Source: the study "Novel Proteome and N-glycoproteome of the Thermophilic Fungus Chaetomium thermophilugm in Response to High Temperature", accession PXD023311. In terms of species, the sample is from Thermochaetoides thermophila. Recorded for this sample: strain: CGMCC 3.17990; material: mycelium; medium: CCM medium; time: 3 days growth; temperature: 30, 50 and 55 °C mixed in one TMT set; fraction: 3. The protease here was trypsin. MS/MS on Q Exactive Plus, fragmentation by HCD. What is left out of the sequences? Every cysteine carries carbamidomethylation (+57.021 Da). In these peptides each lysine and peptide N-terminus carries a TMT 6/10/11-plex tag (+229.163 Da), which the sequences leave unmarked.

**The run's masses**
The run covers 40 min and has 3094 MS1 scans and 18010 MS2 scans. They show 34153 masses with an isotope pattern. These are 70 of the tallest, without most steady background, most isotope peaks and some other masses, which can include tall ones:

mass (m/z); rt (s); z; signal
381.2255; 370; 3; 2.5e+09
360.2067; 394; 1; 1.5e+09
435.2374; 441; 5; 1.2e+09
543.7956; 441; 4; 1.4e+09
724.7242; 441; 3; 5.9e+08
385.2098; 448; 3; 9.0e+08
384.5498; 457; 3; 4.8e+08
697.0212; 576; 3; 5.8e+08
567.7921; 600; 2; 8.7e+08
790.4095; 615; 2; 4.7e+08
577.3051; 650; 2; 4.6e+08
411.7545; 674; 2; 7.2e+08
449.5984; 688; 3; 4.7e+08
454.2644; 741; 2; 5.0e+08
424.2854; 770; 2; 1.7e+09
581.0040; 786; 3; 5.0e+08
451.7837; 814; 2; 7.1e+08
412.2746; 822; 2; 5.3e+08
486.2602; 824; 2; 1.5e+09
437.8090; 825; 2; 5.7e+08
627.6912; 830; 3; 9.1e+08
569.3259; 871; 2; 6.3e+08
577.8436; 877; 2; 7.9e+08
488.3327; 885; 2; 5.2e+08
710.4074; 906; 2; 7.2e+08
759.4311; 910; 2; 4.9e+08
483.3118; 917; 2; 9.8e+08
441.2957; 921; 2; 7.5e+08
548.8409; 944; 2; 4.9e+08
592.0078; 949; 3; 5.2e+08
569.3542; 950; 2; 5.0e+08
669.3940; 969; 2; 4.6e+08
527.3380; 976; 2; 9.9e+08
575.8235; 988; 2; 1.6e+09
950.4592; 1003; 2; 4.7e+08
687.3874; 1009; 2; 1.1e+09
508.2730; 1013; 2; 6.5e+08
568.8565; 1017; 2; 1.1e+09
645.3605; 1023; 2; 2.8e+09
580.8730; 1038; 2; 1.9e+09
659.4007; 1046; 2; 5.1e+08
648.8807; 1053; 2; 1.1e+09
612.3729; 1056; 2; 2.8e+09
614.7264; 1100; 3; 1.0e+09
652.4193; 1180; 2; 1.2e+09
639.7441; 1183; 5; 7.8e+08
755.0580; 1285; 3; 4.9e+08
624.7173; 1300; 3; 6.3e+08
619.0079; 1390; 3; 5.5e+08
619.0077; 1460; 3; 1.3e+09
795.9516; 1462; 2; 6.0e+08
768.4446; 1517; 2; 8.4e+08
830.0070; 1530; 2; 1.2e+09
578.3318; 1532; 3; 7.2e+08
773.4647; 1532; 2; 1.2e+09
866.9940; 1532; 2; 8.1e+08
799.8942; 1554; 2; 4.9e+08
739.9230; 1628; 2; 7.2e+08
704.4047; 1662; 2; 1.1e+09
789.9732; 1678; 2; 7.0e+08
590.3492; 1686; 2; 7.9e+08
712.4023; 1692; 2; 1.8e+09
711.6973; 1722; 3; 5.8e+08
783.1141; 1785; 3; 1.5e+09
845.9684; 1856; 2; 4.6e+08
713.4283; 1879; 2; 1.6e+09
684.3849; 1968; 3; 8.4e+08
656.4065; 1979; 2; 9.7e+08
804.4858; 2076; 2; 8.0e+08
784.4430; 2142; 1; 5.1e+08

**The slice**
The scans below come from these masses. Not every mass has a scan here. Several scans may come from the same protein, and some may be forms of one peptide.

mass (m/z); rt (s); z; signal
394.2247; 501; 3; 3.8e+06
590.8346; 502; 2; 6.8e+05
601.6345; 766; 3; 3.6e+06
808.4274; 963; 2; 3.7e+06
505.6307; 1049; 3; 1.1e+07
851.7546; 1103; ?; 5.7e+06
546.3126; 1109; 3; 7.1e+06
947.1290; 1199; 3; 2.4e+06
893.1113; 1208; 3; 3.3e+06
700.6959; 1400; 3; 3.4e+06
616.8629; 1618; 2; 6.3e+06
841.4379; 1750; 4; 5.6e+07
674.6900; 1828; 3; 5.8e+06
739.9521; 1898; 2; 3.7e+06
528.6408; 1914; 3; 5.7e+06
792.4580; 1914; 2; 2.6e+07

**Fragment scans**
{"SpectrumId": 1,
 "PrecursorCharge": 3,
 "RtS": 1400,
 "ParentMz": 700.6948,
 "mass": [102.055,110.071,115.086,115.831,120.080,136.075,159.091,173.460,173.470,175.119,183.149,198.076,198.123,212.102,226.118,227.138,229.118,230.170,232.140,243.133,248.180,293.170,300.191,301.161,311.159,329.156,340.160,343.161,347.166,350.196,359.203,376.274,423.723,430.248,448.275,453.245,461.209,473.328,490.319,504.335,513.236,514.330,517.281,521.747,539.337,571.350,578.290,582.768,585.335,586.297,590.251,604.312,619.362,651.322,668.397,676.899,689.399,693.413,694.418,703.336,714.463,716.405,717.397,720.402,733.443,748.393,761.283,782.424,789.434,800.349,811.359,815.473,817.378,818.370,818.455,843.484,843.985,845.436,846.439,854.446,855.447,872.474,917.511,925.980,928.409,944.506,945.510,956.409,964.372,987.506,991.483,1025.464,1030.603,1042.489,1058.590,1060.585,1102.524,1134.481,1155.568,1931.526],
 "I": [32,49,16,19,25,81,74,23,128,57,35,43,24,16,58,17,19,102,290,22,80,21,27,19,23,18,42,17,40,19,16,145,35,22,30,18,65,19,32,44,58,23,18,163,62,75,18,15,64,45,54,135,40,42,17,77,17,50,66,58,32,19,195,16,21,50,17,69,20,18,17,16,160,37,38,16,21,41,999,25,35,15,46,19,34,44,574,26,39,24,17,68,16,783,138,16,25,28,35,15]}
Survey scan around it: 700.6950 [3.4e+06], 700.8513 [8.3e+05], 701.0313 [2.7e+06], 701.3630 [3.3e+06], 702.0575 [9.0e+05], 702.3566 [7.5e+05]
Match: EASSLEVIPQNLENN(+0.98)GR
P(correct): 98%
What each peak is:
* 102.055 = imm(E)
* 175.119 = y1
* 198.123 = int PQ-CO
* 226.118 = int PQ
* 229.118 = int EV
* 230.170 = intact tag
* 232.140 = y2
* 243.133 = int LE
* 329.156 = y3-H2O
* 340.160 = int PQN
* 347.166 = y3
* 430.248 = b2
* 453.245 = int IPQN
* 461.209 = y4
* 513.236 = y9-NH3²⁺
* 517.281 = b3
* 521.747 = y9²⁺
* 578.290 = y10²⁺
* 586.297 = b4-H2O
* 590.251 = y5
* 604.312 = b4
* 689.399 = a5
* 703.336 = y6
* 717.397 = b5
* 800.349 = y7-NH3
* 817.378 = y7
* 846.439 = b6
* 917.511 = a7
* 928.409 = y8-NH3
* 945.510 = b7
* 1025.464 = y9-NH3
* 1030.603 = a8
* 1042.489 = y9
* 1058.590 = b8
* 1155.568 = y10

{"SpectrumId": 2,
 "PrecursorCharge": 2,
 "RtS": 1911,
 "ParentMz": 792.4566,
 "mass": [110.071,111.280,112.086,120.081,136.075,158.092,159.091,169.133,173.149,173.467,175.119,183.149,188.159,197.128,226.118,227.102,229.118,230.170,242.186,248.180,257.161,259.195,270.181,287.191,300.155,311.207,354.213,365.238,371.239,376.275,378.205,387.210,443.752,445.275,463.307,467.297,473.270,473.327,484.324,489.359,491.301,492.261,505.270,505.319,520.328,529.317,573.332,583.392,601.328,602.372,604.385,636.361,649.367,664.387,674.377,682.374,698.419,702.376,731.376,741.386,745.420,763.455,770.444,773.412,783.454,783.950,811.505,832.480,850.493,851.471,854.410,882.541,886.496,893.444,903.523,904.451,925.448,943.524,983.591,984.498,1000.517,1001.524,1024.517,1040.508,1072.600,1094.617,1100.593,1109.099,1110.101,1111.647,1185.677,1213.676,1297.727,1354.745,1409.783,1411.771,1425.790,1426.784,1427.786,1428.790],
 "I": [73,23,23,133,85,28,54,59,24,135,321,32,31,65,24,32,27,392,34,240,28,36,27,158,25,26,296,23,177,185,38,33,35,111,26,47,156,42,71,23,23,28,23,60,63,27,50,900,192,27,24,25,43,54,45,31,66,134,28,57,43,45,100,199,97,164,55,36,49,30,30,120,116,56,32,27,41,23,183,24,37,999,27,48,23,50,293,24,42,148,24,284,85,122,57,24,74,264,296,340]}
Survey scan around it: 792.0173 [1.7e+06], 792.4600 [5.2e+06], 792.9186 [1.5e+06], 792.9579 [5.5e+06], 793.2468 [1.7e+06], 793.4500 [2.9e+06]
Match: GWQTALDVLPVR
P(correct): 99%
What each peak is:
* 112.086 = imm(R-NH3)
* 158.092 = y1-NH3
* 159.091 = imm(W)
* 169.133 = int PV-CO
* 175.119 = y1
* 197.128 = int PV
* 229.118 = int LD
* 230.170 = intact tag
* 257.161 = y2-NH3
* 259.195 = a1
* 287.191 = b1
* 300.155 = int ALD
* 354.213 = y3-NH3
* 371.239 = y3
* 445.275 = a2
* 467.297 = y4-NH3
* 473.270 = b2
* 484.324 = y4
* 573.332 = a3
* 583.392 = y5
* 601.328 = b3
* 649.367 = y11²⁺
* 674.377 = a4
* 698.419 = y6
* 702.376 = b4
* 745.420 = a5
* 773.412 = b5
* 783.454 = precursor-H2O²⁺
* 783.950 = precursor-NH3²⁺
* 811.505 = y7
* 882.541 = y8
* 886.496 = b6
* 983.591 = y9
* 984.498 = b7-NH3
* 1001.524 = b7
* 1072.600 = a8
* 1094.617 = y10-NH3
* 1100.593 = b8
* 1111.647 = y10
* 1185.677 = a9
* 1213.676 = b9
* 1297.727 = y11

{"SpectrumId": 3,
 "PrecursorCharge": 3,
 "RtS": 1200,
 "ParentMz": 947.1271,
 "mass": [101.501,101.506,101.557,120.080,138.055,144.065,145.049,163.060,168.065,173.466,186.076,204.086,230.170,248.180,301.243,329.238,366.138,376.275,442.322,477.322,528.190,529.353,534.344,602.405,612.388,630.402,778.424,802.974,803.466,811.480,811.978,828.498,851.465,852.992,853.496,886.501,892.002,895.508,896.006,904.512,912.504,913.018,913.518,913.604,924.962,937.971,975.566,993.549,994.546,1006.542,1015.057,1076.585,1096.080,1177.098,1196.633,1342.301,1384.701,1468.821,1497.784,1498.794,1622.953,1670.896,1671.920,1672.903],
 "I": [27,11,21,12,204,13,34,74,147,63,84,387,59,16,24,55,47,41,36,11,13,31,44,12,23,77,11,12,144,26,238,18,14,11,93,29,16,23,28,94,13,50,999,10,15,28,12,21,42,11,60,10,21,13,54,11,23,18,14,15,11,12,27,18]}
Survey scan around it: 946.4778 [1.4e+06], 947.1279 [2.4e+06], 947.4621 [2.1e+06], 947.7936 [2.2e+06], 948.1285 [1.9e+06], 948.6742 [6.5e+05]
Match: VLSTPTFN(+1216.42)GTK
P(correct): 90%
What each peak is:
* 120.080 = imm(F)
* 138.055 = oxonium HexNAc fragment
* 144.065 = oxonium HexNAc fragment
* 168.065 = oxonium HexNAc-2H2O
* 186.076 = oxonium HexNAc-H2O
* 204.086 = oxonium HexNAc
* 230.170 = intact tag
* 301.243 = a1
* 329.238 = b1
* 366.138 = oxonium HexHexNAc
* 376.275 = y1
* 442.322 = b2
* 477.322 = y2
* 528.190 = oxonium Hex2HexNAc
* 529.353 = b3
* 534.344 = y3
* 602.405 = a4
* 612.388 = b4-H2O
* 630.402 = b4
* 778.424 = y5-NH3
* 811.978 = Y0²⁺
* 828.498 = b6
* 913.518 = Y1²⁺
* 975.566 = b7
* 993.549 = y7
* 1015.057 = Y2²⁺
* 1076.585 = y8-H2O
* 1096.080 = Y3²⁺
* 1177.098 = Y4²⁺
* 1622.953 = Y0

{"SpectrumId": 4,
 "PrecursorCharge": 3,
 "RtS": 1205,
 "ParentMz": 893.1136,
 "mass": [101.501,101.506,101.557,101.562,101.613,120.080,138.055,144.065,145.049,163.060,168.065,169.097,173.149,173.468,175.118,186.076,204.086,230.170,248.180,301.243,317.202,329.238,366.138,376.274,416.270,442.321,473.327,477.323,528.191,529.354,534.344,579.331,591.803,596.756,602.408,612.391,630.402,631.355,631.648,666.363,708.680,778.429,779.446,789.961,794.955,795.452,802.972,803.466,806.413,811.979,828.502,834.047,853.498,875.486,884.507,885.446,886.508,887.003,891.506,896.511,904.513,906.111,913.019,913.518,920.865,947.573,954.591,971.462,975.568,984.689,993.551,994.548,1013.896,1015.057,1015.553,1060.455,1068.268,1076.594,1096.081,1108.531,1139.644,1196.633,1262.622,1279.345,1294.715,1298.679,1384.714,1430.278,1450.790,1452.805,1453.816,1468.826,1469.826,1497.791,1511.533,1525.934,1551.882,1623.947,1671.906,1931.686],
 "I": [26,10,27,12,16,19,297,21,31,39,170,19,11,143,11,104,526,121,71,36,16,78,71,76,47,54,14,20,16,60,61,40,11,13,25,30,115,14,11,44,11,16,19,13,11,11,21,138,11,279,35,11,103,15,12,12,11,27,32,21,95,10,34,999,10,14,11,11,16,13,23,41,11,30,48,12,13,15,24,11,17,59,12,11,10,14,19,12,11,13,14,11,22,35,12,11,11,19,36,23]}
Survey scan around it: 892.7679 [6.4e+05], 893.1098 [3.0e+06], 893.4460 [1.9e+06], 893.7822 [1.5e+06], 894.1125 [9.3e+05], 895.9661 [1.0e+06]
Match: VLSTPTFN(+1054.37)GTK
P(correct): 90%
What each peak is:
* 120.080 = imm(F)
* 138.055 = oxonium HexNAc fragment
* 144.065 = oxonium HexNAc fragment
* 168.065 = oxonium HexNAc-2H2O
* 186.076 = oxonium HexNAc-H2O
* 204.086 = oxonium HexNAc
* 230.170 = intact tag
* 301.243 = a1
* 329.238 = b1
* 366.138 = oxonium HexHexNAc
* 376.274 = y1
* 442.321 = b2
* 477.323 = y2
* 528.191 = oxonium Hex2HexNAc
* 529.354 = b3
* 534.344 = y3
* 602.408 = a4
* 612.391 = b4-H2O
* 630.402 = b4
* 631.355 = y4-NH3
* 778.429 = y5-NH3
* 795.452 = y5
* 811.979 = Y0²⁺
* 828.502 = b6
* 913.518 = Y1²⁺
* 947.573 = a7
* 975.568 = b7
* 993.551 = y7
* 1015.057 = Y2²⁺
* 1015.553 = Y2²⁺ iso1
* 1076.594 = y8-H2O
* 1096.081 = Y3²⁺
* 1294.715 = y10

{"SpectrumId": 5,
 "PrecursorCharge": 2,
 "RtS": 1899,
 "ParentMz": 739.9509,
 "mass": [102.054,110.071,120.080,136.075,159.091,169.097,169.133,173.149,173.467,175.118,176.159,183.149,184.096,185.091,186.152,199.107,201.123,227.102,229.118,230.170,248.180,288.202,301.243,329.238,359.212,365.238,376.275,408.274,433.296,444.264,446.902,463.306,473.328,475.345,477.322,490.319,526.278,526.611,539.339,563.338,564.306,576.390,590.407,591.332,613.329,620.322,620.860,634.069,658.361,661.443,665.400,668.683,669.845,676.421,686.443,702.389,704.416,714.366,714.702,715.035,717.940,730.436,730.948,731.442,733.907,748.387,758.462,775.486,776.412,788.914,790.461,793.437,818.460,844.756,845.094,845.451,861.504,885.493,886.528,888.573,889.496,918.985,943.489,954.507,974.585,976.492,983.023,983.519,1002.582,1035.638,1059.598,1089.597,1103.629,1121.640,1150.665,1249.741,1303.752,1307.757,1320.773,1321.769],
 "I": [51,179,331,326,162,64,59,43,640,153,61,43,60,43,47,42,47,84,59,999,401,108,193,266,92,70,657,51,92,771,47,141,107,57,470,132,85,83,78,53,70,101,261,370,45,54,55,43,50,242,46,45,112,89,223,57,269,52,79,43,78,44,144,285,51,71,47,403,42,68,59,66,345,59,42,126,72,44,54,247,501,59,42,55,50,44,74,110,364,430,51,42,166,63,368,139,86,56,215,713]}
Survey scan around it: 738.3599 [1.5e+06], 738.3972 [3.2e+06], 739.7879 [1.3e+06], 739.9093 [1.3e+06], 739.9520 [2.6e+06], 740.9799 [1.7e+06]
Match: VDFLNAITK
P(correct): 99%
What each peak is:
* 120.080 = imm(F)
* 230.170 = intact tag
* 301.243 = a1
* 329.238 = b1
* 376.275 = y1
* 444.264 = b2
* 477.322 = y2
* 563.338 = a3
* 590.407 = y3
* 591.332 = b3
* 661.443 = y4
* 676.421 = a4
* 704.416 = b4
* 730.948 = precursor-H2O²⁺
* 731.442 = precursor-NH3²⁺
* 758.462 = y5-NH3
* 775.486 = y5
* 790.461 = a5
* 818.460 = b5
* 861.504 = a6
* 888.573 = y6
* 889.496 = b6
* 974.585 = a7
* 1002.582 = b7
* 1035.638 = y7
* 1103.629 = b8
* 1150.665 = y8

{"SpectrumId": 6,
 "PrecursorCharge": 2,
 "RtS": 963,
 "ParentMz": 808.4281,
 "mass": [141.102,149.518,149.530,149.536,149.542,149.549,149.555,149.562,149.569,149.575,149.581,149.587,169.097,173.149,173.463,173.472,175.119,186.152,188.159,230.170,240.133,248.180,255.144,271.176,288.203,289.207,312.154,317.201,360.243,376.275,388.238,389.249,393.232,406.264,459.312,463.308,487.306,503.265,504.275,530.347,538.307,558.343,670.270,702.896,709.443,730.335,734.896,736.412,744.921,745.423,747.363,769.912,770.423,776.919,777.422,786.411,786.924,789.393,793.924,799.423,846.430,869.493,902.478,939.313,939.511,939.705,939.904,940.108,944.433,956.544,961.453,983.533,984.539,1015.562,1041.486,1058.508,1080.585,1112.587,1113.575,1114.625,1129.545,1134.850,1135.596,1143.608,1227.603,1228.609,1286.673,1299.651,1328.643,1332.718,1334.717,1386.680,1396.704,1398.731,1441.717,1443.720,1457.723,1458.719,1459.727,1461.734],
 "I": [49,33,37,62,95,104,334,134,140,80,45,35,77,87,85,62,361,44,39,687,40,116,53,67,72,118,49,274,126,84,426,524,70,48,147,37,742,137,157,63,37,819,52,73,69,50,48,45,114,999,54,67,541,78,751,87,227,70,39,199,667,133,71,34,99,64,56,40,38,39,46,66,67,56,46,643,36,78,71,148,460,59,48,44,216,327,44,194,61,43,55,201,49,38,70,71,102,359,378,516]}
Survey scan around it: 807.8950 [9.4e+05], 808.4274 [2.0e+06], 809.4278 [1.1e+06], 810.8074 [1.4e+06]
Match: SAVAPDVNEDTLR
P(correct): 99%
What each peak is:
* 141.102 = int AP-CO
* 169.097 = int AP
* 175.119 = y1
* 230.170 = intact tag
* 271.176 = y2-NH3
* 288.203 = y2
* 289.207 = a1
* 312.154 = int PDV
* 317.201 = b1
* 360.243 = a2
* 388.238 = b2
* 389.249 = y3
* 459.312 = a3
* 487.306 = b3
* 504.275 = y4
* 530.347 = a4
* 558.343 = b4
* 670.270 = int PDVNED
* 730.335 = y6-NH3
* 747.363 = y6
* 770.423 = b6
* 799.423 = precursor-H2O²⁺
* 846.430 = y7
* 869.493 = b7
* 944.433 = y8-NH3
* 961.453 = y8
* 983.533 = b8
* 984.539 = b8 iso1
* 1041.486 = y9-NH3
* 1058.508 = y9
* 1129.545 = y10
* 1227.603 = b10
* 1228.609 = y11
* 1299.651 = y12
* 1328.643 = b11

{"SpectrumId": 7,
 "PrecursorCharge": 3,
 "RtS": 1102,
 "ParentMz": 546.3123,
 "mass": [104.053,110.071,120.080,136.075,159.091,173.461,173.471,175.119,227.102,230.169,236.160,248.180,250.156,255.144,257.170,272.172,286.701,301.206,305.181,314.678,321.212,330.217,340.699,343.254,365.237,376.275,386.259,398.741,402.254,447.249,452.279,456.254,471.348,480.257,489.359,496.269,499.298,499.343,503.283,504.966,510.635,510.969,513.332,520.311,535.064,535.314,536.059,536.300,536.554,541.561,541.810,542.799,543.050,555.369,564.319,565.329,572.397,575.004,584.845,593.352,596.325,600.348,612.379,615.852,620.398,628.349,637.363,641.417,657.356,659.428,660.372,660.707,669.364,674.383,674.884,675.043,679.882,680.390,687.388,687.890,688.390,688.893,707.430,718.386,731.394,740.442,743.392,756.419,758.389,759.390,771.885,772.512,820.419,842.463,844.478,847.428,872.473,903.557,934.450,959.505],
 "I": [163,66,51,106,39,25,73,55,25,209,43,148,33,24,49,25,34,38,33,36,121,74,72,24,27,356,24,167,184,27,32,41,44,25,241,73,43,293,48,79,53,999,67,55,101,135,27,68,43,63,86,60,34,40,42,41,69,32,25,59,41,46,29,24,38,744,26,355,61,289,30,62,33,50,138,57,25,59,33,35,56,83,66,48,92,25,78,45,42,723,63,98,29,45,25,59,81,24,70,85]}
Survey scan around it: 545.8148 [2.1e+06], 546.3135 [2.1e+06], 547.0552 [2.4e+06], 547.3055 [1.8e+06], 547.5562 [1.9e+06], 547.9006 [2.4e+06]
Match: EHLAIVFGHNIR as its M+2 isotope
P(correct): 50%
Alternative assignments: none of these (50%)
What each peak is:
* 110.071 = imm(H)
* 120.080 = imm(F)
* 175.119 = y1
* 230.169 = intact tag
* 305.181 = b3²⁺
* 340.699 = b4²⁺
* 496.269 = b2
* 520.311 = b7²⁺
* 596.325 = y5
* 680.390 = b4
* 743.392 = y6
* 842.463 = y7

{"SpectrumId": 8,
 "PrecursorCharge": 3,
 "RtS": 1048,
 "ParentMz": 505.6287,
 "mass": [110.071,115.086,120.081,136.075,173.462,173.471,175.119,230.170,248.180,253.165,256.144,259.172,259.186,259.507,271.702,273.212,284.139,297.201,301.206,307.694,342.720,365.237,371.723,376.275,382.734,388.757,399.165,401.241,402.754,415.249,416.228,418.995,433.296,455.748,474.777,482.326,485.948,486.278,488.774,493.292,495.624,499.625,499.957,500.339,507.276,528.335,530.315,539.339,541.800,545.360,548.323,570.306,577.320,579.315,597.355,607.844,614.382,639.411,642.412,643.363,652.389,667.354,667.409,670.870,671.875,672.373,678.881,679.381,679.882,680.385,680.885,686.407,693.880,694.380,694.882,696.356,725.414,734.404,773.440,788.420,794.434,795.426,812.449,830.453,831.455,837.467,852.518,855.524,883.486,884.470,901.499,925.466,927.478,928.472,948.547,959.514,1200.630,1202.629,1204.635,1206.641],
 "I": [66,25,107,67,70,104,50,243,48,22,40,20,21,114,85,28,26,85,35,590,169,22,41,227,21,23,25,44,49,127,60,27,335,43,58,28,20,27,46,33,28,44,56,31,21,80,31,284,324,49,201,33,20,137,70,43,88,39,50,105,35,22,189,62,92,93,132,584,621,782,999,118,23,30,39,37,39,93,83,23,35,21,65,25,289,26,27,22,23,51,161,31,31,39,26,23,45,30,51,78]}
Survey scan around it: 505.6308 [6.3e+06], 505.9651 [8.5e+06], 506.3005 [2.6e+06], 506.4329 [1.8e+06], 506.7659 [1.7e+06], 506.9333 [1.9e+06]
Match: ANLRPWDGK
P(correct): 90%
What each peak is:
* 230.170 = intact tag
* 273.212 = a1
* 301.206 = b1
* 342.720 = b4²⁺
* 376.275 = y1
* 382.734 = b5-NH3²⁺
* 399.165 = int PWD
* 415.249 = b2
* 416.228 = y5²⁺
* 433.296 = y2
* 499.625 = precursor-H2O³⁺
* 499.957 = precursor-NH3³⁺
* 500.339 = a3
* 528.335 = b3
* 530.315 = y3-H2O
* 541.800 = b7²⁺
* 548.323 = y3
* 570.306 = b8²⁺
* 607.844 = y8²⁺
* 667.409 = b4-NH3
* 734.404 = y4
* 831.455 = y5

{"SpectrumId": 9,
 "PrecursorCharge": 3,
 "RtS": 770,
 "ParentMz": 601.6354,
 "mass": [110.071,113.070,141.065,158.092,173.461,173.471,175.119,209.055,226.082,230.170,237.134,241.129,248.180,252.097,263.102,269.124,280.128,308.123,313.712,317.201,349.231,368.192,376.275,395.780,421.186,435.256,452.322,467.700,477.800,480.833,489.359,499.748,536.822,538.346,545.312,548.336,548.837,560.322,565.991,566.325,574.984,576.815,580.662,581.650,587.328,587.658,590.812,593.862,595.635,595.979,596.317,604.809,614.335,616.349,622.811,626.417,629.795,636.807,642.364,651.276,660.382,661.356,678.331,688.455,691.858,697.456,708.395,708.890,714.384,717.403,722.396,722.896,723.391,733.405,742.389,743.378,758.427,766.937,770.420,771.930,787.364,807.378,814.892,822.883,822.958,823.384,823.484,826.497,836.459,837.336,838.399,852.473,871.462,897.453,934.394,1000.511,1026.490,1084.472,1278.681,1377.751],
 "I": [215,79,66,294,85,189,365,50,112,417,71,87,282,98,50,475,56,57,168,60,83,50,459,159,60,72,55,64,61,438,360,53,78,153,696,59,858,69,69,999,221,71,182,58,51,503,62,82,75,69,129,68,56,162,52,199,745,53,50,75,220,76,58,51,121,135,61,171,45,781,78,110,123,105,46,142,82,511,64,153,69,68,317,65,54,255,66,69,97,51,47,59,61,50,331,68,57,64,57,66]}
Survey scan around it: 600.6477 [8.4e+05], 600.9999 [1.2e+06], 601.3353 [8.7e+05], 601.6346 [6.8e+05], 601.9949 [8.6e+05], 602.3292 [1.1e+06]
Match: SLDAPRPGETEMDR
P(correct): 99%
What each peak is:
* 158.092 = y1-NH3
* 175.119 = y1
* 230.170 = intact tag
* 317.201 = b1
* 421.186 = y3
* 435.256 = b6²⁺
* 467.700 = y8²⁺
* 545.312 = b3
* 576.815 = b9²⁺
* 595.635 = precursor-H2O³⁺
* 616.349 = b4
* 629.795 = y11²⁺
* 651.276 = y5
* 691.858 = b11²⁺
* 814.892 = b13²⁺
* 837.336 = y7
* 852.473 = b6-NH3
* 934.394 = y8

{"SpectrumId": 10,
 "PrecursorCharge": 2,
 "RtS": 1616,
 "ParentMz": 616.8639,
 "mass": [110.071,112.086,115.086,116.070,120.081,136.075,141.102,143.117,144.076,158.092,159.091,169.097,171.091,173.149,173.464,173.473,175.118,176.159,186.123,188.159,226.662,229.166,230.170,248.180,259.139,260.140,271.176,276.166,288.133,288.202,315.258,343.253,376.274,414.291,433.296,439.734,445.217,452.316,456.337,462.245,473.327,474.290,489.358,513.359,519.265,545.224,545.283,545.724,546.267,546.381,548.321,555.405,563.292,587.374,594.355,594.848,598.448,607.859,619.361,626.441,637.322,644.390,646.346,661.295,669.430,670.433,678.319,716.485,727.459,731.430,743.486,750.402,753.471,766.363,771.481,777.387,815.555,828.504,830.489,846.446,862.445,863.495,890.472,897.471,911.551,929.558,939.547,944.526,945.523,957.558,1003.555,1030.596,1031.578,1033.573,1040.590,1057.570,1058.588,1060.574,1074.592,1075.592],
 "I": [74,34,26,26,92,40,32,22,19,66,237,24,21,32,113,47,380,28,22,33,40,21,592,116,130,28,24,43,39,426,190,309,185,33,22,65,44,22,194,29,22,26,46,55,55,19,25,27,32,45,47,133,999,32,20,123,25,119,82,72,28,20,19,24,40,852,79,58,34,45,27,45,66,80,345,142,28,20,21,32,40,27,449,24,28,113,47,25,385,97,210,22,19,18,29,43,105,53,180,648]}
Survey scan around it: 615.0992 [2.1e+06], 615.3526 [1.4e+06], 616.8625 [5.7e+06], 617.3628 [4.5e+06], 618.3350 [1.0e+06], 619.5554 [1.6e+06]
Match: ILVDTWTR
P(correct): 99%
What each peak is:
* 112.086 = imm(R-NH3)
* 158.092 = y1-NH3
* 159.091 = imm(W)
* 175.118 = y1
* 230.170 = intact tag
* 259.139 = y2-NH3
* 260.140 = int TW-CO
* 276.166 = y2
* 288.133 = int TW
* 315.258 = a1
* 343.253 = b1
* 445.217 = y3-NH3
* 456.337 = b2
* 462.245 = y3
* 545.283 = y4-H2O
* 546.267 = y4-NH3
* 555.405 = b3
* 563.292 = y4
* 607.859 = precursor-H2O²⁺
* 661.295 = y5-NH3
* 670.433 = b4
* 678.319 = y5
* 743.486 = a5
* 753.471 = b5-H2O
* 771.481 = b5
* 777.387 = y6
* 890.472 = y7
* 929.558 = a6
* 939.547 = b6-H2O
* 957.558 = b6
* 1040.590 = b7-H2O

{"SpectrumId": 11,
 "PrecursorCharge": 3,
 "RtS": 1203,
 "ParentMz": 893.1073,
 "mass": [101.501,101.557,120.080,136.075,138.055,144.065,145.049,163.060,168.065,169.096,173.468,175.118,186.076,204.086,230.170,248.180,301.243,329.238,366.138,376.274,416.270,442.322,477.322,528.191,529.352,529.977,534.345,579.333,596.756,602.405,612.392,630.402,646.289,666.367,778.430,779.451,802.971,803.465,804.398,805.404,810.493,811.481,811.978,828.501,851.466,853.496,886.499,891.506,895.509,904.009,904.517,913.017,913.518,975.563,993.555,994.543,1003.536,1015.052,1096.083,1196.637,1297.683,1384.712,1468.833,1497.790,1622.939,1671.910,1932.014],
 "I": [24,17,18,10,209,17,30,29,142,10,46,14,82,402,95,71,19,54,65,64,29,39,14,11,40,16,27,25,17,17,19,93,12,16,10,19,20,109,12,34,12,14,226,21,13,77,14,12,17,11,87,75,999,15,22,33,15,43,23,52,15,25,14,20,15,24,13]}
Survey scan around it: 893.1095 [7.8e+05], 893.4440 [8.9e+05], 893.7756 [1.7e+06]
Match: VLSTPTFN(+1054.37)GTK
P(correct): 90%
What each peak is:
* 120.080 = imm(F)
* 138.055 = oxonium HexNAc fragment
* 144.065 = oxonium HexNAc fragment
* 168.065 = oxonium HexNAc-2H2O
* 186.076 = oxonium HexNAc-H2O
* 204.086 = oxonium HexNAc
* 230.170 = intact tag
* 301.243 = a1
* 329.238 = b1
* 366.138 = oxonium HexHexNAc
* 376.274 = y1
* 442.322 = b2
* 477.322 = y2
* 528.191 = oxonium Hex2HexNAc
* 529.352 = b3
* 534.345 = y3
* 602.405 = a4
* 612.392 = b4-H2O
* 630.402 = b4
* 778.430 = y5-NH3
* 810.493 = b6-H2O
* 811.978 = Y0²⁺
* 828.501 = b6
* 913.518 = Y1²⁺
* 975.563 = b7
* 993.555 = y7
* 1015.052 = Y2²⁺
* 1096.083 = Y3²⁺
* 1622.939 = Y0

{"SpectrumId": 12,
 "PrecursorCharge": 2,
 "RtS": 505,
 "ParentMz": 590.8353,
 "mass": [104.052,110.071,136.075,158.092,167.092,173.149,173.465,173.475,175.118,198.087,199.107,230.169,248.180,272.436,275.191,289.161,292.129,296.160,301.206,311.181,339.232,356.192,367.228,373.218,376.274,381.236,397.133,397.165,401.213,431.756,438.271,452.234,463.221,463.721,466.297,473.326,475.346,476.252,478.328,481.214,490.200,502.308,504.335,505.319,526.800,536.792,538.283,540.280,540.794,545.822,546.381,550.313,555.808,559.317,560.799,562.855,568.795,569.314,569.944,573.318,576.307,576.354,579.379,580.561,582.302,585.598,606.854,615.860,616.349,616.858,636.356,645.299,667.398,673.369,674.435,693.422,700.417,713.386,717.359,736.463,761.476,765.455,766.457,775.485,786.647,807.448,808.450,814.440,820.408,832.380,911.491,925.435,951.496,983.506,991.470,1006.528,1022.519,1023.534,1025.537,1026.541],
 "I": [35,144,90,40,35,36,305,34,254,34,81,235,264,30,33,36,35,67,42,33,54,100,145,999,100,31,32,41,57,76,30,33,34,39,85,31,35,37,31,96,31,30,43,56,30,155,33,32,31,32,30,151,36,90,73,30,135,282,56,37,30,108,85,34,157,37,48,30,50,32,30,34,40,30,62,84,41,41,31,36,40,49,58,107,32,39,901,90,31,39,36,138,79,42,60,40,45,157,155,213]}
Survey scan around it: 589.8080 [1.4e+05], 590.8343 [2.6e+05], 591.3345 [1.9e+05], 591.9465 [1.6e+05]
Match: HVLNDPTR
P(correct): 95%
What each peak is:
* 110.071 = imm(H)
* 158.092 = y1-NH3
* 175.118 = y1
* 230.169 = intact tag
* 339.232 = a1
* 356.192 = y3-NH3
* 367.228 = b1
* 373.218 = y3
* 466.297 = b2
* 579.379 = b3
* 693.422 = b4
* 808.450 = b5
* 814.440 = y7

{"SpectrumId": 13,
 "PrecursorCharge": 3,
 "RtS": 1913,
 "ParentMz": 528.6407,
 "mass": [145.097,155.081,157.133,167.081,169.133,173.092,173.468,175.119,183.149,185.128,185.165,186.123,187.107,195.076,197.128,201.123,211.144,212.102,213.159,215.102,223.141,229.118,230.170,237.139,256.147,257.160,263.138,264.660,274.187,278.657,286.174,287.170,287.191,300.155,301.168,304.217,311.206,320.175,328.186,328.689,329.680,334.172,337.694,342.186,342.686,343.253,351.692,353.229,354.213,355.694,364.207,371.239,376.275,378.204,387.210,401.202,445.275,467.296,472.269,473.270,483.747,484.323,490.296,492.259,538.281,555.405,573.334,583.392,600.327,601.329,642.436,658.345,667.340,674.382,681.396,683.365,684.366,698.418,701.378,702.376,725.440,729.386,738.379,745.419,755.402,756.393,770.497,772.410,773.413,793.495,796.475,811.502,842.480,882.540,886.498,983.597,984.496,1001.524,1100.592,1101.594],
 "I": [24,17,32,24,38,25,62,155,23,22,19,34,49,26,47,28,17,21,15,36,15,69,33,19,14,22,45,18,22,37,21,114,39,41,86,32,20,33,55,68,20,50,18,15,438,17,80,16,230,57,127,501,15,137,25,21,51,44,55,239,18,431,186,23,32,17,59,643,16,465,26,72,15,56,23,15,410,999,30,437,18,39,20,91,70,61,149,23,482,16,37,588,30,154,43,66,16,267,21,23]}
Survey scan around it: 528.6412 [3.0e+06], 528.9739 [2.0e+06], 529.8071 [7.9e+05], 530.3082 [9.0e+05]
Same neutral mass as scan 2, at another charge and at about the same time. Shared peaks include scan 2's b8, y1, y3, y4, y5, y6, y7 and y8.
Match: GWQTALDVLPVR
P(correct): 99%
What each peak is:
* 145.097 = int TA-CO
* 155.081 = int TA-H2O
* 157.133 = int AL-CO
* 169.133 = int PV-CO
* 173.092 = int TA
* 175.119 = y1
* 183.149 = int LP-CO
* 185.128 = int AL
* 185.165 = int VL-CO
* 186.123 = y3²⁺
* 187.107 = int DV-CO
* 197.128 = int PV
* 201.123 = int LD-CO
* 211.144 = int LP
* 213.159 = int VL
* 215.102 = int DV
* 229.118 = int LD
* 230.170 = intact tag
* 257.160 = y2-NH3
* 274.187 = y2
* 286.174 = int TAL
* 287.191 = b1
* 300.155 = int ALD
* 328.186 = int LDV
* 353.229 = y3-H2O
* 354.213 = y3-NH3
* 371.239 = y3
* 401.202 = int TALD
* 445.275 = a2
* 467.296 = y4-NH3
* 473.270 = b2
* 484.323 = y4
* 573.334 = a3
* 583.392 = y5
* 601.329 = b3
* 674.382 = a4
* 681.396 = y6-NH3
* 684.366 = b4-H2O
* 698.418 = y6
* 702.376 = b4
* 745.419 = a5
* 755.402 = b5-H2O
* 756.393 = b5-NH3
* 773.413 = b5
* 793.495 = y7-H2O
* 811.502 = y7
* 882.540 = y8
* 886.498 = b6
* 984.496 = b7-NH3
* 1001.524 = b7
* 1100.592 = b8
* 1101.594 = b8 iso1

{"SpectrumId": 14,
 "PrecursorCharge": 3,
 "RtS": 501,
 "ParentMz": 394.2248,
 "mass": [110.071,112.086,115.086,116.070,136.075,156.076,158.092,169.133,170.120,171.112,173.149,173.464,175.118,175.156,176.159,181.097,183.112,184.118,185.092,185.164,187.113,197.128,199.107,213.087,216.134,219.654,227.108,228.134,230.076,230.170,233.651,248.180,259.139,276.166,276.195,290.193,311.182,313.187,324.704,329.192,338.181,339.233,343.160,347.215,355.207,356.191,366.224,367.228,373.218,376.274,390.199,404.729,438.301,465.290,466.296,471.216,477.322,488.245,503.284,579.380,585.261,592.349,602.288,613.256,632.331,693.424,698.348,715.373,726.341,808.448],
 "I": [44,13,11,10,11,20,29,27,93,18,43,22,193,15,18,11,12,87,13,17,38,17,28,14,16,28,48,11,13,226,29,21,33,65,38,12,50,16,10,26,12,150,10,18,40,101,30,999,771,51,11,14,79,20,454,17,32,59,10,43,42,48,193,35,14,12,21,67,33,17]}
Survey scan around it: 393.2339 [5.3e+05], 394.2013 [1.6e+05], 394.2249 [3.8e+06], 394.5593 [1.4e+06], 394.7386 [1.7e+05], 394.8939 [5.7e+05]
The same neutral mass as scan 12, at another charge and at about the same time. Recurring here: scan 12's b1, b2, b3, b4, b5, y1 and y3.
Match: HVLNDPTR
P(correct): 99%
What each peak is:
* 110.071 = imm(H)
* 112.086 = imm(R-NH3)
* 158.092 = y1-NH3
* 171.112 = int PT-CO
* 175.118 = y1
* 181.097 = int PT-H2O
* 184.118 = b1²⁺
* 185.092 = int DP-CO
* 187.113 = y3²⁺
* 199.107 = int PT
* 213.087 = int DP
* 228.134 = int LN
* 230.076 = int ND
* 230.170 = intact tag
* 233.651 = b2²⁺
* 259.139 = y2-NH3
* 276.166 = y2
* 290.193 = b3²⁺
* 339.233 = a1
* 343.160 = int LND
* 347.215 = b4²⁺
* 355.207 = y3-H2O
* 356.191 = y3-NH3
* 367.228 = b1
* 373.218 = y3
* 404.729 = b5²⁺
* 438.301 = a2
* 466.296 = b2
* 471.216 = y4-NH3
* 488.245 = y4
* 579.380 = b3
* 585.261 = y5-NH3
* 602.288 = y5
* 693.424 = b4
* 698.348 = y6-NH3
* 715.373 = y6
* 808.448 = b5

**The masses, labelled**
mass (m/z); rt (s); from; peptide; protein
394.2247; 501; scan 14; HVLNDPTR; Uncharacterized protein (G0S135)
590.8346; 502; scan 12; HVLNDPTR; Uncharacterized protein (G0S135)
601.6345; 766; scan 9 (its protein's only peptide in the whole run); SLDAPRPGETEMDR; GTP cyclohydrolase II (G0SAE5) (rests on one peptide)
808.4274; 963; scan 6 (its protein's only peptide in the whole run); SAVAPDVNEDTLR; Uncharacterized protein (G0S0E9) (rests on one peptide)
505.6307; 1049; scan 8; ANLRPWDGK; Uncharacterized protein (G0S135)
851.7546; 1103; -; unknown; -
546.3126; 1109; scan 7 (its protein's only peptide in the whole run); EHLAIVFGHNIR as its M+2 isotope (only a guess); GTP cyclohydrolase II (G0SAE5), if the peptide is right (rests on one peptide)
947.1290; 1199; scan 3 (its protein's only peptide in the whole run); VLSTPTFN(+1216.42)GTK; Dienelactone hydrolase domain-containing protein (G0S3Z9) (rests on one peptide)
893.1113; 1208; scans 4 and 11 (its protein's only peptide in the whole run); VLSTPTFN(+1054.37)GTK; Dienelactone hydrolase domain-containing protein (G0S3Z9) (rests on one peptide)
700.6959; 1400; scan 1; EASSLEVIPQNLENN(+0.98)GR; Uncharacterized protein (G0S135)
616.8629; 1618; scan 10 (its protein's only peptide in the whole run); ILVDTWTR; non-specific serine/threonine protein kinase (G0S601) (rests on one peptide)
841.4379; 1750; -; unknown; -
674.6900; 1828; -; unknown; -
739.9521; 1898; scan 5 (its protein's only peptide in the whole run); VDFLNAITK; Aminoglycoside phosphotransferase domain-containing protein (G0S4C5) (rests on one peptide)
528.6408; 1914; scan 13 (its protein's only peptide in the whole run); GWQTALDVLPVR; N(6)-L-threonylcarbamoyladenine synthase (G0SEV0) (rests on one peptide)
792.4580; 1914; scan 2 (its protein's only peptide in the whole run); GWQTALDVLPVR; N(6)-L-threonylcarbamoyladenine synthase (G0SEV0) (rests on one peptide)

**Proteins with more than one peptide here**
- Scans 1, 8, 12 and 14: 3 peptides of Uncharacterized protein (CTHT_0012200, G0S135, Chaetomium thermophilum). These scans cover residues 500-516, 744-752 and 888-895 of its 933 residues.